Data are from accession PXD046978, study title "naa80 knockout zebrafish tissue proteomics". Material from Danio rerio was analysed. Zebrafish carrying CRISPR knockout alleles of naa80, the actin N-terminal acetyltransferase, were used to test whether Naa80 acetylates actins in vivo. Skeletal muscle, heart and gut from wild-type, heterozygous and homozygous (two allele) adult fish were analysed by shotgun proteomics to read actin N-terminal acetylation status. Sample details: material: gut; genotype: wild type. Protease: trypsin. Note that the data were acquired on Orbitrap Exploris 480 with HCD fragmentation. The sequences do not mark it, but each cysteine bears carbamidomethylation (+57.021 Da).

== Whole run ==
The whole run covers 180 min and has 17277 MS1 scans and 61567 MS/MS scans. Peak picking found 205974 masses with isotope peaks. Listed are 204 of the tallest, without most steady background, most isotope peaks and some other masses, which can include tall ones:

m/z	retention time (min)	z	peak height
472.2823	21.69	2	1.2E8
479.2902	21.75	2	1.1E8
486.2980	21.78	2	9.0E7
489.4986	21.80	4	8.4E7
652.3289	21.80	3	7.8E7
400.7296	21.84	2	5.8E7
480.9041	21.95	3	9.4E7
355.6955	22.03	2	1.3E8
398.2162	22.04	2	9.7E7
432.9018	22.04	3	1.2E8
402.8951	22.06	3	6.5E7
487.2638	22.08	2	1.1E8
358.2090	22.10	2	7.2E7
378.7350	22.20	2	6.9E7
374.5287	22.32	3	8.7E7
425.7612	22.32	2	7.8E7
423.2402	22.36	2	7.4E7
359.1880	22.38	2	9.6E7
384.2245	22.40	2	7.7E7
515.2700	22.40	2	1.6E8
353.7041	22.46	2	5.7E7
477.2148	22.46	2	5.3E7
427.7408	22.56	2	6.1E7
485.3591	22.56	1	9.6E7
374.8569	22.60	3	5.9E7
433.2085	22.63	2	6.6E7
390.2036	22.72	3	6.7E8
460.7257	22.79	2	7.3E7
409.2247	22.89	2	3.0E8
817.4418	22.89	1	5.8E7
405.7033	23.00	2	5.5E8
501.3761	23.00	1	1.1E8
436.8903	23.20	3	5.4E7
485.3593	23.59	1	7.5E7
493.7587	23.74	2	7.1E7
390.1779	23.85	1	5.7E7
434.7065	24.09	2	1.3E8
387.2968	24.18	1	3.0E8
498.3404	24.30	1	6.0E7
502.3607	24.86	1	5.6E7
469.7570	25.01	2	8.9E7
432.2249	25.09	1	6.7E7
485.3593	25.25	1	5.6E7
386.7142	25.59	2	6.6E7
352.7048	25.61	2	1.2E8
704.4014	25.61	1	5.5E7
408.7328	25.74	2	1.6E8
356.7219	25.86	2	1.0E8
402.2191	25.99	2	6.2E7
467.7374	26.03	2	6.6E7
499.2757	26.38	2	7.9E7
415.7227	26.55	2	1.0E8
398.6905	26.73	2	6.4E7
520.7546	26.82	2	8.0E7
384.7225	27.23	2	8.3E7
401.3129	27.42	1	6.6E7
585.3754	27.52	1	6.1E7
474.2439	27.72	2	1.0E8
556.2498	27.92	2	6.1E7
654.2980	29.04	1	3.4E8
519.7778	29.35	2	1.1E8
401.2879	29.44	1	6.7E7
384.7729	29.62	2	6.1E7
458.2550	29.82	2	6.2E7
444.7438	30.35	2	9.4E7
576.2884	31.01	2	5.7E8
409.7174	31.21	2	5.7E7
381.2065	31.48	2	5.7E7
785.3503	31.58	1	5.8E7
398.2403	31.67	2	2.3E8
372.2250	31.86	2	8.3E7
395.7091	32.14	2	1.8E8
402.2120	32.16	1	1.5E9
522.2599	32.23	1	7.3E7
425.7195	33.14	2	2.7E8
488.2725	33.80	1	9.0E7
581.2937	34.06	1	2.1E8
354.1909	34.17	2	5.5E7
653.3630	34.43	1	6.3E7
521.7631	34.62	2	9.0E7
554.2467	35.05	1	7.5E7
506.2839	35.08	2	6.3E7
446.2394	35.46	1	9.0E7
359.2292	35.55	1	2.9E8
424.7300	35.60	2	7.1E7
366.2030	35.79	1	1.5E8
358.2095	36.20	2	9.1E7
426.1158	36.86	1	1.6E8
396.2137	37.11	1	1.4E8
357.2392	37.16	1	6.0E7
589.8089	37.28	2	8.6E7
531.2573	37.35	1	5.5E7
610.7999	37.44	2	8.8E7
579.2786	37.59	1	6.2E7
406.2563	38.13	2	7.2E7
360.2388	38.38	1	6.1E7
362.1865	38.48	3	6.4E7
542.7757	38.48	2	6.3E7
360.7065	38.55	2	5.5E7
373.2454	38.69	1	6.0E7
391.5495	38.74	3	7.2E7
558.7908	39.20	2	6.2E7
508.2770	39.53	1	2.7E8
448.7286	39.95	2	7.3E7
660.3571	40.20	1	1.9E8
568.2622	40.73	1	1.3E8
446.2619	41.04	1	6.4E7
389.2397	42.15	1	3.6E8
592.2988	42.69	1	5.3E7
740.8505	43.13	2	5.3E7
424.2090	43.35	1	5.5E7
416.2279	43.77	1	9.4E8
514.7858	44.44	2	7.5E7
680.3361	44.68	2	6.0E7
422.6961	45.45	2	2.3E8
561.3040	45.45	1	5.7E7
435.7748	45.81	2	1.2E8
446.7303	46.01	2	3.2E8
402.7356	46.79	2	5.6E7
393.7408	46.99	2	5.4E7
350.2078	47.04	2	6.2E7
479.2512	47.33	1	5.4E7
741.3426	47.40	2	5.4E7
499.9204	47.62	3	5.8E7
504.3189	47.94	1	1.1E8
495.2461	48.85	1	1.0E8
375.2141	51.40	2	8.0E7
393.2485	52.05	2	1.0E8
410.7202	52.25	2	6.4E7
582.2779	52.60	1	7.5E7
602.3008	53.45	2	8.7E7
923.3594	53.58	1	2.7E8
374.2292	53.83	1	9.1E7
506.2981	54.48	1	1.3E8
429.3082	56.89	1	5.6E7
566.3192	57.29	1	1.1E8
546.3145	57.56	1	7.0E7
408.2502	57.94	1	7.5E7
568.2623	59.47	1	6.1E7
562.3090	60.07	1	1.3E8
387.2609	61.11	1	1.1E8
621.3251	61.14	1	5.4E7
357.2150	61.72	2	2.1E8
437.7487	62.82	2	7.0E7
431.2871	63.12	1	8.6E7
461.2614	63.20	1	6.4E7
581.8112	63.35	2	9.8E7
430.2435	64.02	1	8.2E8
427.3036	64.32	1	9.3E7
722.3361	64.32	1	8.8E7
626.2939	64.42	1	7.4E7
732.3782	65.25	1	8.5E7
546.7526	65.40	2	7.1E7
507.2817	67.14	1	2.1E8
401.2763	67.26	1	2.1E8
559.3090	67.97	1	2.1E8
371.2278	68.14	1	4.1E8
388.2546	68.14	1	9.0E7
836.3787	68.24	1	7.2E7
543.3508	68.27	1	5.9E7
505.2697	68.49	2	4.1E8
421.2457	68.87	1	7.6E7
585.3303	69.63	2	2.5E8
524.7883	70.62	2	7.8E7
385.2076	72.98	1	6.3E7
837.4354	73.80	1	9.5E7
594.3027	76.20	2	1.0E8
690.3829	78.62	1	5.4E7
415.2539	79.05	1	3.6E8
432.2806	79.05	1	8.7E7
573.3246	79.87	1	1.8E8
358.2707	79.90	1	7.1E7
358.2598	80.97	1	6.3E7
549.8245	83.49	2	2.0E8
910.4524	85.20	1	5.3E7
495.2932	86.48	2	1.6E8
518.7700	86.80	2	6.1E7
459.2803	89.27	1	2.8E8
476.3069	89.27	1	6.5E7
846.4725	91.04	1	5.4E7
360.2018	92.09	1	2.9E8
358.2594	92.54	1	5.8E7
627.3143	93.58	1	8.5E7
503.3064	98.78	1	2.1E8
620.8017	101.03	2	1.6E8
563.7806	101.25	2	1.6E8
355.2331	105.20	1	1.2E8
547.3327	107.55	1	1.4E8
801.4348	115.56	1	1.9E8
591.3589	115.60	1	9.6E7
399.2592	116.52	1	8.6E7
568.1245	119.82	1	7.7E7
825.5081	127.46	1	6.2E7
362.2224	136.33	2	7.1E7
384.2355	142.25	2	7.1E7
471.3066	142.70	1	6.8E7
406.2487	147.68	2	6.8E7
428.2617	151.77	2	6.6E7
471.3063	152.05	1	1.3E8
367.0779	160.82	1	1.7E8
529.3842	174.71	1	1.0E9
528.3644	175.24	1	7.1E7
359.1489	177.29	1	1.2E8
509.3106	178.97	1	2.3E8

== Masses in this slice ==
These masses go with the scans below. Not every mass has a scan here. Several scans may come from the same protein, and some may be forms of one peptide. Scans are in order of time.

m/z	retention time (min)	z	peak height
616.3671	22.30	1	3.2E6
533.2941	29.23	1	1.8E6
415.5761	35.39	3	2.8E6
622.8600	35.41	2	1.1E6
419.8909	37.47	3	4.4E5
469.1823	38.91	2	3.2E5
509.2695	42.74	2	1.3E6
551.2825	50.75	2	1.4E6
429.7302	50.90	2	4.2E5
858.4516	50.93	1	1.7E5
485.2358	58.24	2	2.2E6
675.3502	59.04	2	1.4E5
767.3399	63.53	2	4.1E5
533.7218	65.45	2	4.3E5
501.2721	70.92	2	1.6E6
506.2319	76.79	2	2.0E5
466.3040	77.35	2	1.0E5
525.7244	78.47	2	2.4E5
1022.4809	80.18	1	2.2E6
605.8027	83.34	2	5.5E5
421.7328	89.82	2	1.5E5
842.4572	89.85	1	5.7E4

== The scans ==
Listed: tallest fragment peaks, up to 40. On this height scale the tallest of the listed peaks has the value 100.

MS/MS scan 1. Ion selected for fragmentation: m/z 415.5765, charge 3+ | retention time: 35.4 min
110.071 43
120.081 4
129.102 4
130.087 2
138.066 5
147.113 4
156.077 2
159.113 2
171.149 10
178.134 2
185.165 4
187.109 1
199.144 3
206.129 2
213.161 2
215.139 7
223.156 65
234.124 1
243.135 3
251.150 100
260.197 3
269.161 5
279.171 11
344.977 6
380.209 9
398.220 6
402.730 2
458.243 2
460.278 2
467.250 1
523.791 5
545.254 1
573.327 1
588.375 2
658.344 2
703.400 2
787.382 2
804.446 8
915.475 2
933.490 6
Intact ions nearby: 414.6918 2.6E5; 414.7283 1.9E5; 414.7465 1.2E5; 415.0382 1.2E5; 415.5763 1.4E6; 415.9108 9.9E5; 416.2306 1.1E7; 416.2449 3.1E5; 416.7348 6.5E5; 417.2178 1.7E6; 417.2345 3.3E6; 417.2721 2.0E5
Candidate: VVLETDKAELK (very strong, 99%)
Source protein: Mitochondrial enolase superfamily member 1 (enosf1, F1Q510)
Fragment annotation: 147.113 (y1), 260.197 (y2), 460.278 (y4), 588.375 (y5), 703.400 (y6), 804.446 (y7), 402.730 (y7^2), 933.490 (y8), 467.250 (y8^2), 523.791 (y9^2), 573.327 (y10^2), 199.144 (b2), 129.102 (y1-H2O), 130.087 (y1-NH3), 915.475 (y8-H2O), 458.243 (y8-H2O^2), 171.149 (a2)

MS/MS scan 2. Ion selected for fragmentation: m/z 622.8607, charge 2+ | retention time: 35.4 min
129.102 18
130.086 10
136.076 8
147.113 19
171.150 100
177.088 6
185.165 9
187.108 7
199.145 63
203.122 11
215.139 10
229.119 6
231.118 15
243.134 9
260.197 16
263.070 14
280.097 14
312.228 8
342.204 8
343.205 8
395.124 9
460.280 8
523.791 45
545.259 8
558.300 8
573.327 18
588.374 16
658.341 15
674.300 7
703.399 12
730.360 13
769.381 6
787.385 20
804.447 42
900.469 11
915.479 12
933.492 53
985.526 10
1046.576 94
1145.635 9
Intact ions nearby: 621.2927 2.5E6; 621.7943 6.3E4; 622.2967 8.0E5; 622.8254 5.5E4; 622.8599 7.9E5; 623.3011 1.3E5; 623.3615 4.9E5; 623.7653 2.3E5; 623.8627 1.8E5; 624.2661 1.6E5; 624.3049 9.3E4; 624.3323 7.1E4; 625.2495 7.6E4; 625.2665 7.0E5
Same neutral mass as scan 1, in a different charge state and at about the same time. The peaks in common include scan 1's y2, y4, y5, y6, y7, y8, y9^2 and y10^2.
Candidate: VVLETDKAELK (very strong, 99%)
Source protein: Mitochondrial enolase superfamily member 1 (enosf1, F1Q510)
Fragment annotation: 147.113 (y1), 260.197 (y2), 460.280 (y4), 588.374 (y5), 703.399 (y6), 804.447 (y7), 933.492 (y8), 1046.576 (y9), 523.791 (y9^2), 1145.635 (y10), 573.327 (y10^2), 199.145 (b2), 312.228 (b3), 985.526 (b9), 129.102 (y1-H2O), 130.086 (y1-NH3), 915.479 (y8-H2O), 171.150 (a2), 215.139 (int(LE-CO)), 243.134 (int(LE)), 342.204 (int(VLE))

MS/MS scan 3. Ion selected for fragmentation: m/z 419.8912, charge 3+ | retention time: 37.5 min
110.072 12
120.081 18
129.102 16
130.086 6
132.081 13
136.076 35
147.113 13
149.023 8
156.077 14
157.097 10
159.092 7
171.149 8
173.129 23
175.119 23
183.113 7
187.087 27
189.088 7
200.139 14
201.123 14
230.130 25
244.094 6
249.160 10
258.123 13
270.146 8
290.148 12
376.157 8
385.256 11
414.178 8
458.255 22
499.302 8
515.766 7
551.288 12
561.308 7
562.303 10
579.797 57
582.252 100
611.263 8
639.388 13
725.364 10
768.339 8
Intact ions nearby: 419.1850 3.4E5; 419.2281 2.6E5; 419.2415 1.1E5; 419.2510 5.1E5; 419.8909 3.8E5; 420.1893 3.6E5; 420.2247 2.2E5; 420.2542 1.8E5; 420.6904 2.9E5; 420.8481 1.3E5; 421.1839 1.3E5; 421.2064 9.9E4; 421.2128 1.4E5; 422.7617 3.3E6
Candidate: VGADLQDDIRR (very strong, 99%)
Source protein: Mitochondrial enolase superfamily member 1 (enosf1, F1Q510)
Fragment annotation: 175.119 (y1), 458.255 (y7^2), 515.766 (y8^2), 551.288 (y9^2), 579.797 (y10^2), 157.097 (b2), 129.102 (a2), 200.139 (a3), 244.094 (int(GAD))

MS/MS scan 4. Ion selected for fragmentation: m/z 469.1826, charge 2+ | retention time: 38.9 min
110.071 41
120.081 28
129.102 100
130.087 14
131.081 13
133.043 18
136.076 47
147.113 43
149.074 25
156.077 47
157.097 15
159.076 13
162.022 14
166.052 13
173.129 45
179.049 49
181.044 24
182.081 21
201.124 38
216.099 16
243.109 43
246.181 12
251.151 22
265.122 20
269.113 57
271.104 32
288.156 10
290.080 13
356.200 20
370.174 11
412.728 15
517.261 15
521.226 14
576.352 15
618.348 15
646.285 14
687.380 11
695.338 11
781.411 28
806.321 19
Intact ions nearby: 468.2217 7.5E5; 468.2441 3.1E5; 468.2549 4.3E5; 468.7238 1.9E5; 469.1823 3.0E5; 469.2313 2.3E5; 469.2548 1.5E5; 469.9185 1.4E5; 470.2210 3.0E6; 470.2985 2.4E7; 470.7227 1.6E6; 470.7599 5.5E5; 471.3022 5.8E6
Candidate: MCEFVDH (very strong, 99%)
Source protein: Mitochondrial enolase superfamily member 1 (enosf1, F1Q510)
Fragment annotation: 156.077 (y1), 271.104 (y2), 370.174 (y3), 646.285 (y5), 806.321 (y6), 110.071 (imm. H), 120.081 (imm. F), 133.043 (imm. C(cam))

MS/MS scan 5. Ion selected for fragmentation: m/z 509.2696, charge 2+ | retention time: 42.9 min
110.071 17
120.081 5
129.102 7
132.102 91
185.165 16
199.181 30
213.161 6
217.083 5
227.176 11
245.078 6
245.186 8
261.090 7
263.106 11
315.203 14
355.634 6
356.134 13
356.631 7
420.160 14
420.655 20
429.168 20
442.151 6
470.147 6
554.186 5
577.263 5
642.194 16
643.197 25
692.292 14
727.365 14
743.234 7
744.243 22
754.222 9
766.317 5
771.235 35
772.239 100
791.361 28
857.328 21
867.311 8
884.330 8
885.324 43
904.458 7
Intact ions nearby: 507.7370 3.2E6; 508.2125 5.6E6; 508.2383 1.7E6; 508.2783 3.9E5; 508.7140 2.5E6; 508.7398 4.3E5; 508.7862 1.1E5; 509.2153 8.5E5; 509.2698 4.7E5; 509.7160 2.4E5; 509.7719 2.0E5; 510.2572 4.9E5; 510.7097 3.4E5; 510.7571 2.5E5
Candidate: LLVDM[+15.9949]DPAK (very strong, 99%)
Source protein: Mitochondrial enolase superfamily member 1 (enosf1, F1Q510)
Fragment annotation: 315.203 (y3), 577.263 (y5), 692.292 (y6), 791.361 (y7), 227.176 (b2), 129.102 (y1-H2O), 727.365 (y7-CH4SO), 199.181 (a2)

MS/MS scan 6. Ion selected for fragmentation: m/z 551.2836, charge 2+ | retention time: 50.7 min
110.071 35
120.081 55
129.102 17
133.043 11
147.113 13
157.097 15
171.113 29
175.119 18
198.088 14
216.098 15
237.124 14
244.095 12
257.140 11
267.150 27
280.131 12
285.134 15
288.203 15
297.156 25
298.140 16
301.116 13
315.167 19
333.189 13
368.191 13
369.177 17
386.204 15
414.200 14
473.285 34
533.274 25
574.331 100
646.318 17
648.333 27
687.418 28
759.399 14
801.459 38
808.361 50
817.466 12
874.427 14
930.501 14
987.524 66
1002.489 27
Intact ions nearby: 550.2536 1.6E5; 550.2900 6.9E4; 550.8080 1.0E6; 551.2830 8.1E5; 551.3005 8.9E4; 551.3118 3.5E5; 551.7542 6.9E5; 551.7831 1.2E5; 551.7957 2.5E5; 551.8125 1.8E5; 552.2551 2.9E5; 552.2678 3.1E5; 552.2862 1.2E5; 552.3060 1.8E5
Candidate: VGADLQDDIR (very strong, 99%)
Source protein: Mitochondrial enolase superfamily member 1 (enosf1, F1Q510)
Fragment annotation: 175.119 (y1), 288.203 (y2), 646.318 (y5), 759.399 (y6), 874.427 (y7), 1002.489 (y9), 157.097 (b2), 386.204 (y3-NH3), 129.102 (a2)

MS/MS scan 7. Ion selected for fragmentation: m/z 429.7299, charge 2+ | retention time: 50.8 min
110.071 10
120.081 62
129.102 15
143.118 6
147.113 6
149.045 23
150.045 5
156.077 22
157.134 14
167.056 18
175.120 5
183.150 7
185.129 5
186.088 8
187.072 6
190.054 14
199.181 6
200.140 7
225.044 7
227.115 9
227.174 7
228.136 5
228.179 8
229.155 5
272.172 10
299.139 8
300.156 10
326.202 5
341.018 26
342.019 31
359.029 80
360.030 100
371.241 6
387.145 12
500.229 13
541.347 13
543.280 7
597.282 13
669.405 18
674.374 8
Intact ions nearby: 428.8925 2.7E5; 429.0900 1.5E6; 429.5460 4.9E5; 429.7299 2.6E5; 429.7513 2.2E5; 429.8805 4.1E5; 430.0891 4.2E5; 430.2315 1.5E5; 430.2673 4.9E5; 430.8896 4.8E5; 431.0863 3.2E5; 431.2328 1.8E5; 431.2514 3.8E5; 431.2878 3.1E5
Candidate: [+42.0106]-M[+15.9949]QGIVPR (strong, 90%)
Source protein: Uncharacterized LOC103911589 (LOC103911589, A0A0G2KSF3)
Fragment annotation: 175.120 (y1), 272.172 (y2), 371.241 (y3), 541.347 (y5), 669.405 (y6), 190.054 (b1)

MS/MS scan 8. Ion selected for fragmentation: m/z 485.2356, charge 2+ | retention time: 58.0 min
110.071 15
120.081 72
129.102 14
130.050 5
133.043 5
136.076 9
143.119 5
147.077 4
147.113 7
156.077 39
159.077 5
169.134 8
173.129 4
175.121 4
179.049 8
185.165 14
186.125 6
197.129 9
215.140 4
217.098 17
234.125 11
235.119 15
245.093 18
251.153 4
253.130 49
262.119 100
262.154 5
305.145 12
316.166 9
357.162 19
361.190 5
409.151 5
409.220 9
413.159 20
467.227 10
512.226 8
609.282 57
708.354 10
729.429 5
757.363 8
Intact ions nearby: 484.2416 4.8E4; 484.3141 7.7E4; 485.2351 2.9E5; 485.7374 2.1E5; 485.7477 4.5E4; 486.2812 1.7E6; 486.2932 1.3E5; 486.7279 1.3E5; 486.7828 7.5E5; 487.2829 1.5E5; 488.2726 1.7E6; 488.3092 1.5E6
Candidate: FNVPVCPH (very strong, 99%)
Source protein: Mitochondrial enolase superfamily member 1 (enosf1, F1Q510)
Fragment annotation: 156.077 (y1), 253.130 (y2), 413.159 (y3), 512.226 (y4), 609.282 (y5), 305.145 (y5^2), 708.354 (y6), 262.119 (b2), 361.190 (b3), 235.119 (y2-H2O), 245.093 (b2-NH3), 234.125 (a2), 169.134 (int(VP-CO)), 197.129 (int(VP)), 357.162 (int(PVC)), 110.071 (imm. H), 120.081 (imm. F), 133.043 (imm. C(cam))

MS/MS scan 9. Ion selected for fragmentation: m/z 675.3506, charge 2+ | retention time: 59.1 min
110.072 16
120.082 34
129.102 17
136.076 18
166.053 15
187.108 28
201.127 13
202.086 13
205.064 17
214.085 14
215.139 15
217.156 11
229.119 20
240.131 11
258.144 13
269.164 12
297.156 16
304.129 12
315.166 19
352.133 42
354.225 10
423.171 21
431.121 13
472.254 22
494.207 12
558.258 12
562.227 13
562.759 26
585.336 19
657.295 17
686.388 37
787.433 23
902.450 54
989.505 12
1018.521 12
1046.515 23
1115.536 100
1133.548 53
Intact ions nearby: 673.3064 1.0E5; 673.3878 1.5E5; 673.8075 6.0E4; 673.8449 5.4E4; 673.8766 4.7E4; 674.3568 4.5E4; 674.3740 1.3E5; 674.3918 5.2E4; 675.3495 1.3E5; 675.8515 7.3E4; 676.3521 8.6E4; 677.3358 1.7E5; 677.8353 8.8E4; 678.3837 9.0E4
Candidate: RVTDLTTDSGSVV (very strong, 99%)
Source protein: Uncharacterized LOC103911589 (LOC103911589, A0A0G2KSF3)
Fragment annotation: 217.156 (y2), 472.254 (b4), 585.336 (b5), 686.388 (b6), 787.433 (b7), 902.450 (b8), 989.505 (b9), 1046.515 (b10), 1133.548 (b11), 1115.536 (b11-H2O), 1018.521 (a10), 187.108 (int(SV)), 215.139 (int(LT)), 229.119 (int(DL))

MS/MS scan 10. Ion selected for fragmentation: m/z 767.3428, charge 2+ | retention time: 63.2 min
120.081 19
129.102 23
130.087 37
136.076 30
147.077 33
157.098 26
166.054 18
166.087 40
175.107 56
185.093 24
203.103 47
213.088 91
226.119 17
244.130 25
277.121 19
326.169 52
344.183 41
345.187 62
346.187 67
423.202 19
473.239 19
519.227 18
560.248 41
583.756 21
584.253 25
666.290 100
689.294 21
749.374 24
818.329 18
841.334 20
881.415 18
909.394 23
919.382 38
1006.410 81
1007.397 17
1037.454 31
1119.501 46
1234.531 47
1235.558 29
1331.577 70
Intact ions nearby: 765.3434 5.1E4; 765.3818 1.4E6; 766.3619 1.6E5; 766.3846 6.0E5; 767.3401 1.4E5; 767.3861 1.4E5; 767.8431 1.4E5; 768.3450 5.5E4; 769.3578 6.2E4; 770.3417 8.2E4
Candidate: TTPDLSTEEHQEF (very strong, 99%)
Source protein: Uncharacterized LOC103911589 (LOC103911589, A0A0G2KSF3)
Fragment annotation: 166.087 (y1), 560.248 (y4), 689.294 (y5), 818.329 (y6), 919.382 (y7), 1006.410 (y8), 1119.501 (y9), 1234.531 (y10), 1331.577 (y11), 666.290 (y11^2), 203.103 (b2), 277.121 (y2-H2O), 185.093 (b2-H2O), 175.107 (a2), 213.088 (int(PD)), 120.081 (imm. F)

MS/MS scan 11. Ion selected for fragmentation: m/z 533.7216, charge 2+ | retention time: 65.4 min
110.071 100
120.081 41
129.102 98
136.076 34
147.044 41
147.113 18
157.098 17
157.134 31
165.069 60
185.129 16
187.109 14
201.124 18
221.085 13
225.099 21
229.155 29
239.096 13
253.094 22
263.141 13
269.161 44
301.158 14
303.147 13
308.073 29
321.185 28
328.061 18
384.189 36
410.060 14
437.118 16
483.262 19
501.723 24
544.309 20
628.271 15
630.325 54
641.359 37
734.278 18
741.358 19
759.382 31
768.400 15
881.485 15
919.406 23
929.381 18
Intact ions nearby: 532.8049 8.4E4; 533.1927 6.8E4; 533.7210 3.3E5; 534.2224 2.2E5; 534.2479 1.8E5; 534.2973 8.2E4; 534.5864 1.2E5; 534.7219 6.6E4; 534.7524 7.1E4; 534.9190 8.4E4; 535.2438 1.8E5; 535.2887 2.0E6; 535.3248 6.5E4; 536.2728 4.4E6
Candidate: M[+15.9949]CEFVDHL (very strong, 99%)
Source protein: Mitochondrial enolase superfamily member 1 (enosf1, F1Q510)
Fragment annotation: 269.161 (y2), 384.189 (y3), 483.262 (y4), 630.325 (y5), 759.382 (y6), 919.406 (y7), 308.073 (b2), 437.118 (b3), 741.358 (y6-H2O), 501.723 (precursor-CH4SO^2), 110.071 (imm. H), 120.081 (imm. F)

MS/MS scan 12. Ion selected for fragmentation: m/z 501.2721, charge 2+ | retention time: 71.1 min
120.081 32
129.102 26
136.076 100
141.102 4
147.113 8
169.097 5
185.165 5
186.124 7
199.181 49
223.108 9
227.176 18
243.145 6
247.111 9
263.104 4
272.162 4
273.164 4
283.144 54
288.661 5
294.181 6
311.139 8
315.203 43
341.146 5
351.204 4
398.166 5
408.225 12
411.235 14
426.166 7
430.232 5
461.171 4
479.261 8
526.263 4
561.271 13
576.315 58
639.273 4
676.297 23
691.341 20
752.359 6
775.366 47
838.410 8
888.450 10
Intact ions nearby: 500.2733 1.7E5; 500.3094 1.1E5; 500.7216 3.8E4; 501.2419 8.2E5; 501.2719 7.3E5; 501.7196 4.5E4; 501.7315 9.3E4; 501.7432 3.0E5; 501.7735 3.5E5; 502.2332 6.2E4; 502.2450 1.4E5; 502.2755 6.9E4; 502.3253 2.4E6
Against scan 5, this peptide measures about 16.00 Da lighter. Shared peaks include scan 5's b2 and y3. Moved by the same mass: that scan's y5 to 561.271, y6 to 676.297, y7 to 775.366.
Candidate: LLVDMDPAK (very strong, 99%)
Source protein: Mitochondrial enolase superfamily member 1 (enosf1, F1Q510)
Fragment annotation: 147.113 (y1), 315.203 (y3), 430.232 (y4), 561.271 (y5), 676.297 (y6), 775.366 (y7), 888.450 (y8), 227.176 (b2), 129.102 (y1-H2O), 199.181 (a2), 461.171 (int(VDMD))

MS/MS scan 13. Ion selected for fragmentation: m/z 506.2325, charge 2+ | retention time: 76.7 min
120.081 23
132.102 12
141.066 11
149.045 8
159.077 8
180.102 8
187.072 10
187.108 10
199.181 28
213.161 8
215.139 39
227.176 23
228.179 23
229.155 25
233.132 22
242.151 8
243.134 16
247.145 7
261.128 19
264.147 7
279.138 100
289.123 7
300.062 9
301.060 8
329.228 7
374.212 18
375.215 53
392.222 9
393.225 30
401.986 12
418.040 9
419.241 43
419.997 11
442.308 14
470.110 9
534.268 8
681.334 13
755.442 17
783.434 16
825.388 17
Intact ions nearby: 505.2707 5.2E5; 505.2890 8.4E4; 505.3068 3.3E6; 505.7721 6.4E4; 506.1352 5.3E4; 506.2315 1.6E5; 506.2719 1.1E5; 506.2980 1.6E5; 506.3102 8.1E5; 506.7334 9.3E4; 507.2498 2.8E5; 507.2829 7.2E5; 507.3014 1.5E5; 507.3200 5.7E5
Candidate: ADGSFDPFR (very strong, 99%)
Source protein: Cytochrome P450 1A (cyp1a, Q8UW07)
Fragment annotation: 419.241 (y3), 534.268 (y4), 681.334 (y5), 825.388 (y7), 187.072 (b2), 159.077 (a2), 120.081 (imm. F)

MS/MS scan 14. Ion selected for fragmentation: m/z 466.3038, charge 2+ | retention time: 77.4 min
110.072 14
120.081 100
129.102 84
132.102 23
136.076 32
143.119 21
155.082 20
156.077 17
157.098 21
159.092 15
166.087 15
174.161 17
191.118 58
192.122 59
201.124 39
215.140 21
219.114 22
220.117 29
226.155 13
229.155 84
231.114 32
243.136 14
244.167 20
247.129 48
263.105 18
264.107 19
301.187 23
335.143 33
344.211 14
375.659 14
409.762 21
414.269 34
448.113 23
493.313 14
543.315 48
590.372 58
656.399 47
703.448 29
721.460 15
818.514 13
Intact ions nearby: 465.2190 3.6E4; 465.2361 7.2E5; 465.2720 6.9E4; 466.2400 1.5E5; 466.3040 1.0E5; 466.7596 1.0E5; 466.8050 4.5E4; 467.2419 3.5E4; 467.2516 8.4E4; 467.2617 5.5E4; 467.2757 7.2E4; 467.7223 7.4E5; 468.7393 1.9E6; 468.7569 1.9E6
Candidate: LPGPKPLPI (very strong, 99%)
Source protein: Cytochrome P450 1A (cyp1a, Q8UW07)
Fragment annotation: 132.102 (y1), 229.155 (y2), 721.460 (y7), 818.514 (y8), 409.762 (y8^2), 493.313 (b5), 590.372 (b6), 703.448 (b7)

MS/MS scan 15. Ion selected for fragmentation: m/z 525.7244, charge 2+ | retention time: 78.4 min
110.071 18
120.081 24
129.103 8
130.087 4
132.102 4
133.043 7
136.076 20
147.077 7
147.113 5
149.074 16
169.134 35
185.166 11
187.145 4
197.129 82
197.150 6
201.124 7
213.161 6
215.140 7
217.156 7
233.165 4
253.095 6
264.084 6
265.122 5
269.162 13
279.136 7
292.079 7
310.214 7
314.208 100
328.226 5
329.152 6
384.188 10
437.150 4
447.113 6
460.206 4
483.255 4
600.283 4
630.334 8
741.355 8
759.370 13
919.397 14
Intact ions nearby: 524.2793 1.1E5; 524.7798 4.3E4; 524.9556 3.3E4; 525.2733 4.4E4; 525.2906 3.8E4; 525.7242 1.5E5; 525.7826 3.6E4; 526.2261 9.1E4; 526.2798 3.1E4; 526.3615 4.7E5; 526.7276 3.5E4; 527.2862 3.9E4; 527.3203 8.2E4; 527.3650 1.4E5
Compared with scan 11, this peptide measures about 15.99 Da lighter. Recurring here: that scan's y2, y3, y4, y5, y6 and y7. Moved by the same mass: scan 11's b2 to 292.079.
Candidate: MCEFVDHL (very strong, 99%)
Source protein: Mitochondrial enolase superfamily member 1 (enosf1, F1Q510)
Fragment annotation: 132.102 (y1), 269.162 (y2), 384.188 (y3), 483.255 (y4), 630.334 (y5), 759.370 (y6), 919.397 (y7), 460.206 (y7^2), 292.079 (b2), 741.355 (y6-H2O), 264.084 (a2), 437.150 (int(CEF)), 110.071 (imm. H), 120.081 (imm. F), 133.043 (imm. C(cam))

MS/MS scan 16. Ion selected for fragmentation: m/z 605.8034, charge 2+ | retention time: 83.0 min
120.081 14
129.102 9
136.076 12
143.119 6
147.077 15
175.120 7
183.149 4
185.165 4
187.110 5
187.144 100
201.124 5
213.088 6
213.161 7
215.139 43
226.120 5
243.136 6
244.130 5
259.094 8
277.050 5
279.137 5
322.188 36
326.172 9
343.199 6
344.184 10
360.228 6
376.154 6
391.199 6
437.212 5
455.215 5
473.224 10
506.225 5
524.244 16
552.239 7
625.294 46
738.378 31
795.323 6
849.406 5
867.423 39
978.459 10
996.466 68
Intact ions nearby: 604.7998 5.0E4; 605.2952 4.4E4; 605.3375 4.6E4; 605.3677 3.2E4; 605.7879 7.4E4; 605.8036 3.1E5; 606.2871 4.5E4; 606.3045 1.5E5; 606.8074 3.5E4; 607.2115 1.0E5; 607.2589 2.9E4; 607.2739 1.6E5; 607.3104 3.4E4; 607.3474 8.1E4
Candidate: TLEEITSDFR (very strong, 99%)
Source protein: Mitochondrial enolase superfamily member 1 (enosf1, F1Q510)
Fragment annotation: 175.120 (y1), 322.188 (y2), 437.212 (y3), 524.244 (y4), 625.294 (y5), 738.378 (y6), 867.423 (y7), 996.466 (y8), 215.139 (b2), 344.184 (b3), 473.224 (b4), 849.406 (y7-H2O), 978.459 (y8-H2O), 326.172 (b3-H2O), 455.215 (b4-H2O), 187.144 (a2), 243.136 (int(LE)), 259.094 (int(EE)), 120.081 (imm. F)

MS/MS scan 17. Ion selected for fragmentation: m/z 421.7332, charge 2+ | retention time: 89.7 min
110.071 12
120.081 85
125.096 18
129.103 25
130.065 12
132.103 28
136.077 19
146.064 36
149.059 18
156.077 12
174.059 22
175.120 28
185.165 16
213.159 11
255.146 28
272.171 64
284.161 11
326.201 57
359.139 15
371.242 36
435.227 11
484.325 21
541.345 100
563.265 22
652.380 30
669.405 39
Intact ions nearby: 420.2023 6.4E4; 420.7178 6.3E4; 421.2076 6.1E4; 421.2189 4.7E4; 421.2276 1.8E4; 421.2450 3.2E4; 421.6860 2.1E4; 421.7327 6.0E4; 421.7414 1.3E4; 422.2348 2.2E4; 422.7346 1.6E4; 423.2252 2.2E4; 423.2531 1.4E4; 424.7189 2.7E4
Relative to scan 7, this peptide measures about 15.99 Da lighter. Recurring here: scan 7's y1, y2, y3, y5 and y6. Shifted by that mass: scan 7's b1 to 174.059.
Candidate: [+42.0106]-MQGIVPR (very strong, 99%)
Source protein: Uncharacterized LOC103911589 (LOC103911589, A0A0G2KSF3)
Fragment annotation: 175.120 (y1), 272.171 (y2), 371.242 (y3), 484.325 (y4), 541.345 (y5), 669.405 (y6), 174.059 (b1), 359.139 (b3), 255.146 (y2-NH3), 652.380 (y6-NH3), 146.064 (a1), 185.165 (int(IV-CO)), 213.159 (int(IV))

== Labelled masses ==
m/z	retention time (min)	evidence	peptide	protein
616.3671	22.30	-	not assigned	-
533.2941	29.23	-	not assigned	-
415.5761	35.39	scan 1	VVLETDKAELK	enosf1
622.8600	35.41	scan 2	VVLETDKAELK	enosf1
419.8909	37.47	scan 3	VGADLQDDIRR	enosf1
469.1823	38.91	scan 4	MCEFVDH	enosf1
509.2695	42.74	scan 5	LLVDM[+15.9949]DPAK	enosf1
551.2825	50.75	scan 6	VGADLQDDIR	enosf1
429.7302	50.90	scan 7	[+42.0106]-M[+15.9949]QGIVPR	Uncharacterized LOC103911589 (A0A0G2KSF3)
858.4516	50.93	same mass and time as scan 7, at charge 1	[+42.0106]-M[+15.9949]QGIVPR	Uncharacterized LOC103911589 (A0A0G2KSF3)
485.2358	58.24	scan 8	FNVPVCPH	enosf1
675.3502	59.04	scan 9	RVTDLTTDSGSVV	Uncharacterized LOC103911589 (A0A0G2KSF3)
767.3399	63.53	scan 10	TTPDLSTEEHQEF	Uncharacterized LOC103911589 (A0A0G2KSF3)
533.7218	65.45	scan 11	M[+15.9949]CEFVDHL	enosf1
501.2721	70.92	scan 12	LLVDMDPAK	enosf1
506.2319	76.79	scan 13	ADGSFDPFR	cyp1a
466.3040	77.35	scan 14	LPGPKPLPI	cyp1a
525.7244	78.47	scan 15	MCEFVDHL	enosf1
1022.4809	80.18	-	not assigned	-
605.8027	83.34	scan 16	TLEEITSDFR	enosf1
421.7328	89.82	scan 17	[+42.0106]-MQGIVPR	Uncharacterized LOC103911589 (A0A0G2KSF3)
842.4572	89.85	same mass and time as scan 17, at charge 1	[+42.0106]-MQGIVPR	Uncharacterized LOC103911589 (A0A0G2KSF3)

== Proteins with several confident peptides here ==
- Scans 1, 2, 3, 4, 5, 6, 8, 11, 12, 15 and 16: 8 peptides of Mitochondrial enolase superfamily member 1 (enosf1, F1Q510). These scans cover residues 39-49, 79-88, 136-144, 222-232, 347-354 and 383-390 of its 441 residues.
- Scans 7, 9, 10 and 17: 3 peptides of Uncharacterized LOC103911589 (LOC103911589, A0A0G2KSF3). These scans cover residues 1-7, 77-89 and 168-180 of its 334 residues.
- Scans 13 and 14: 2 peptides of Cytochrome P450 1A (cyp1a, Q8UW07). These scans cover residues 45-53 and 185-193 of its 519 residues.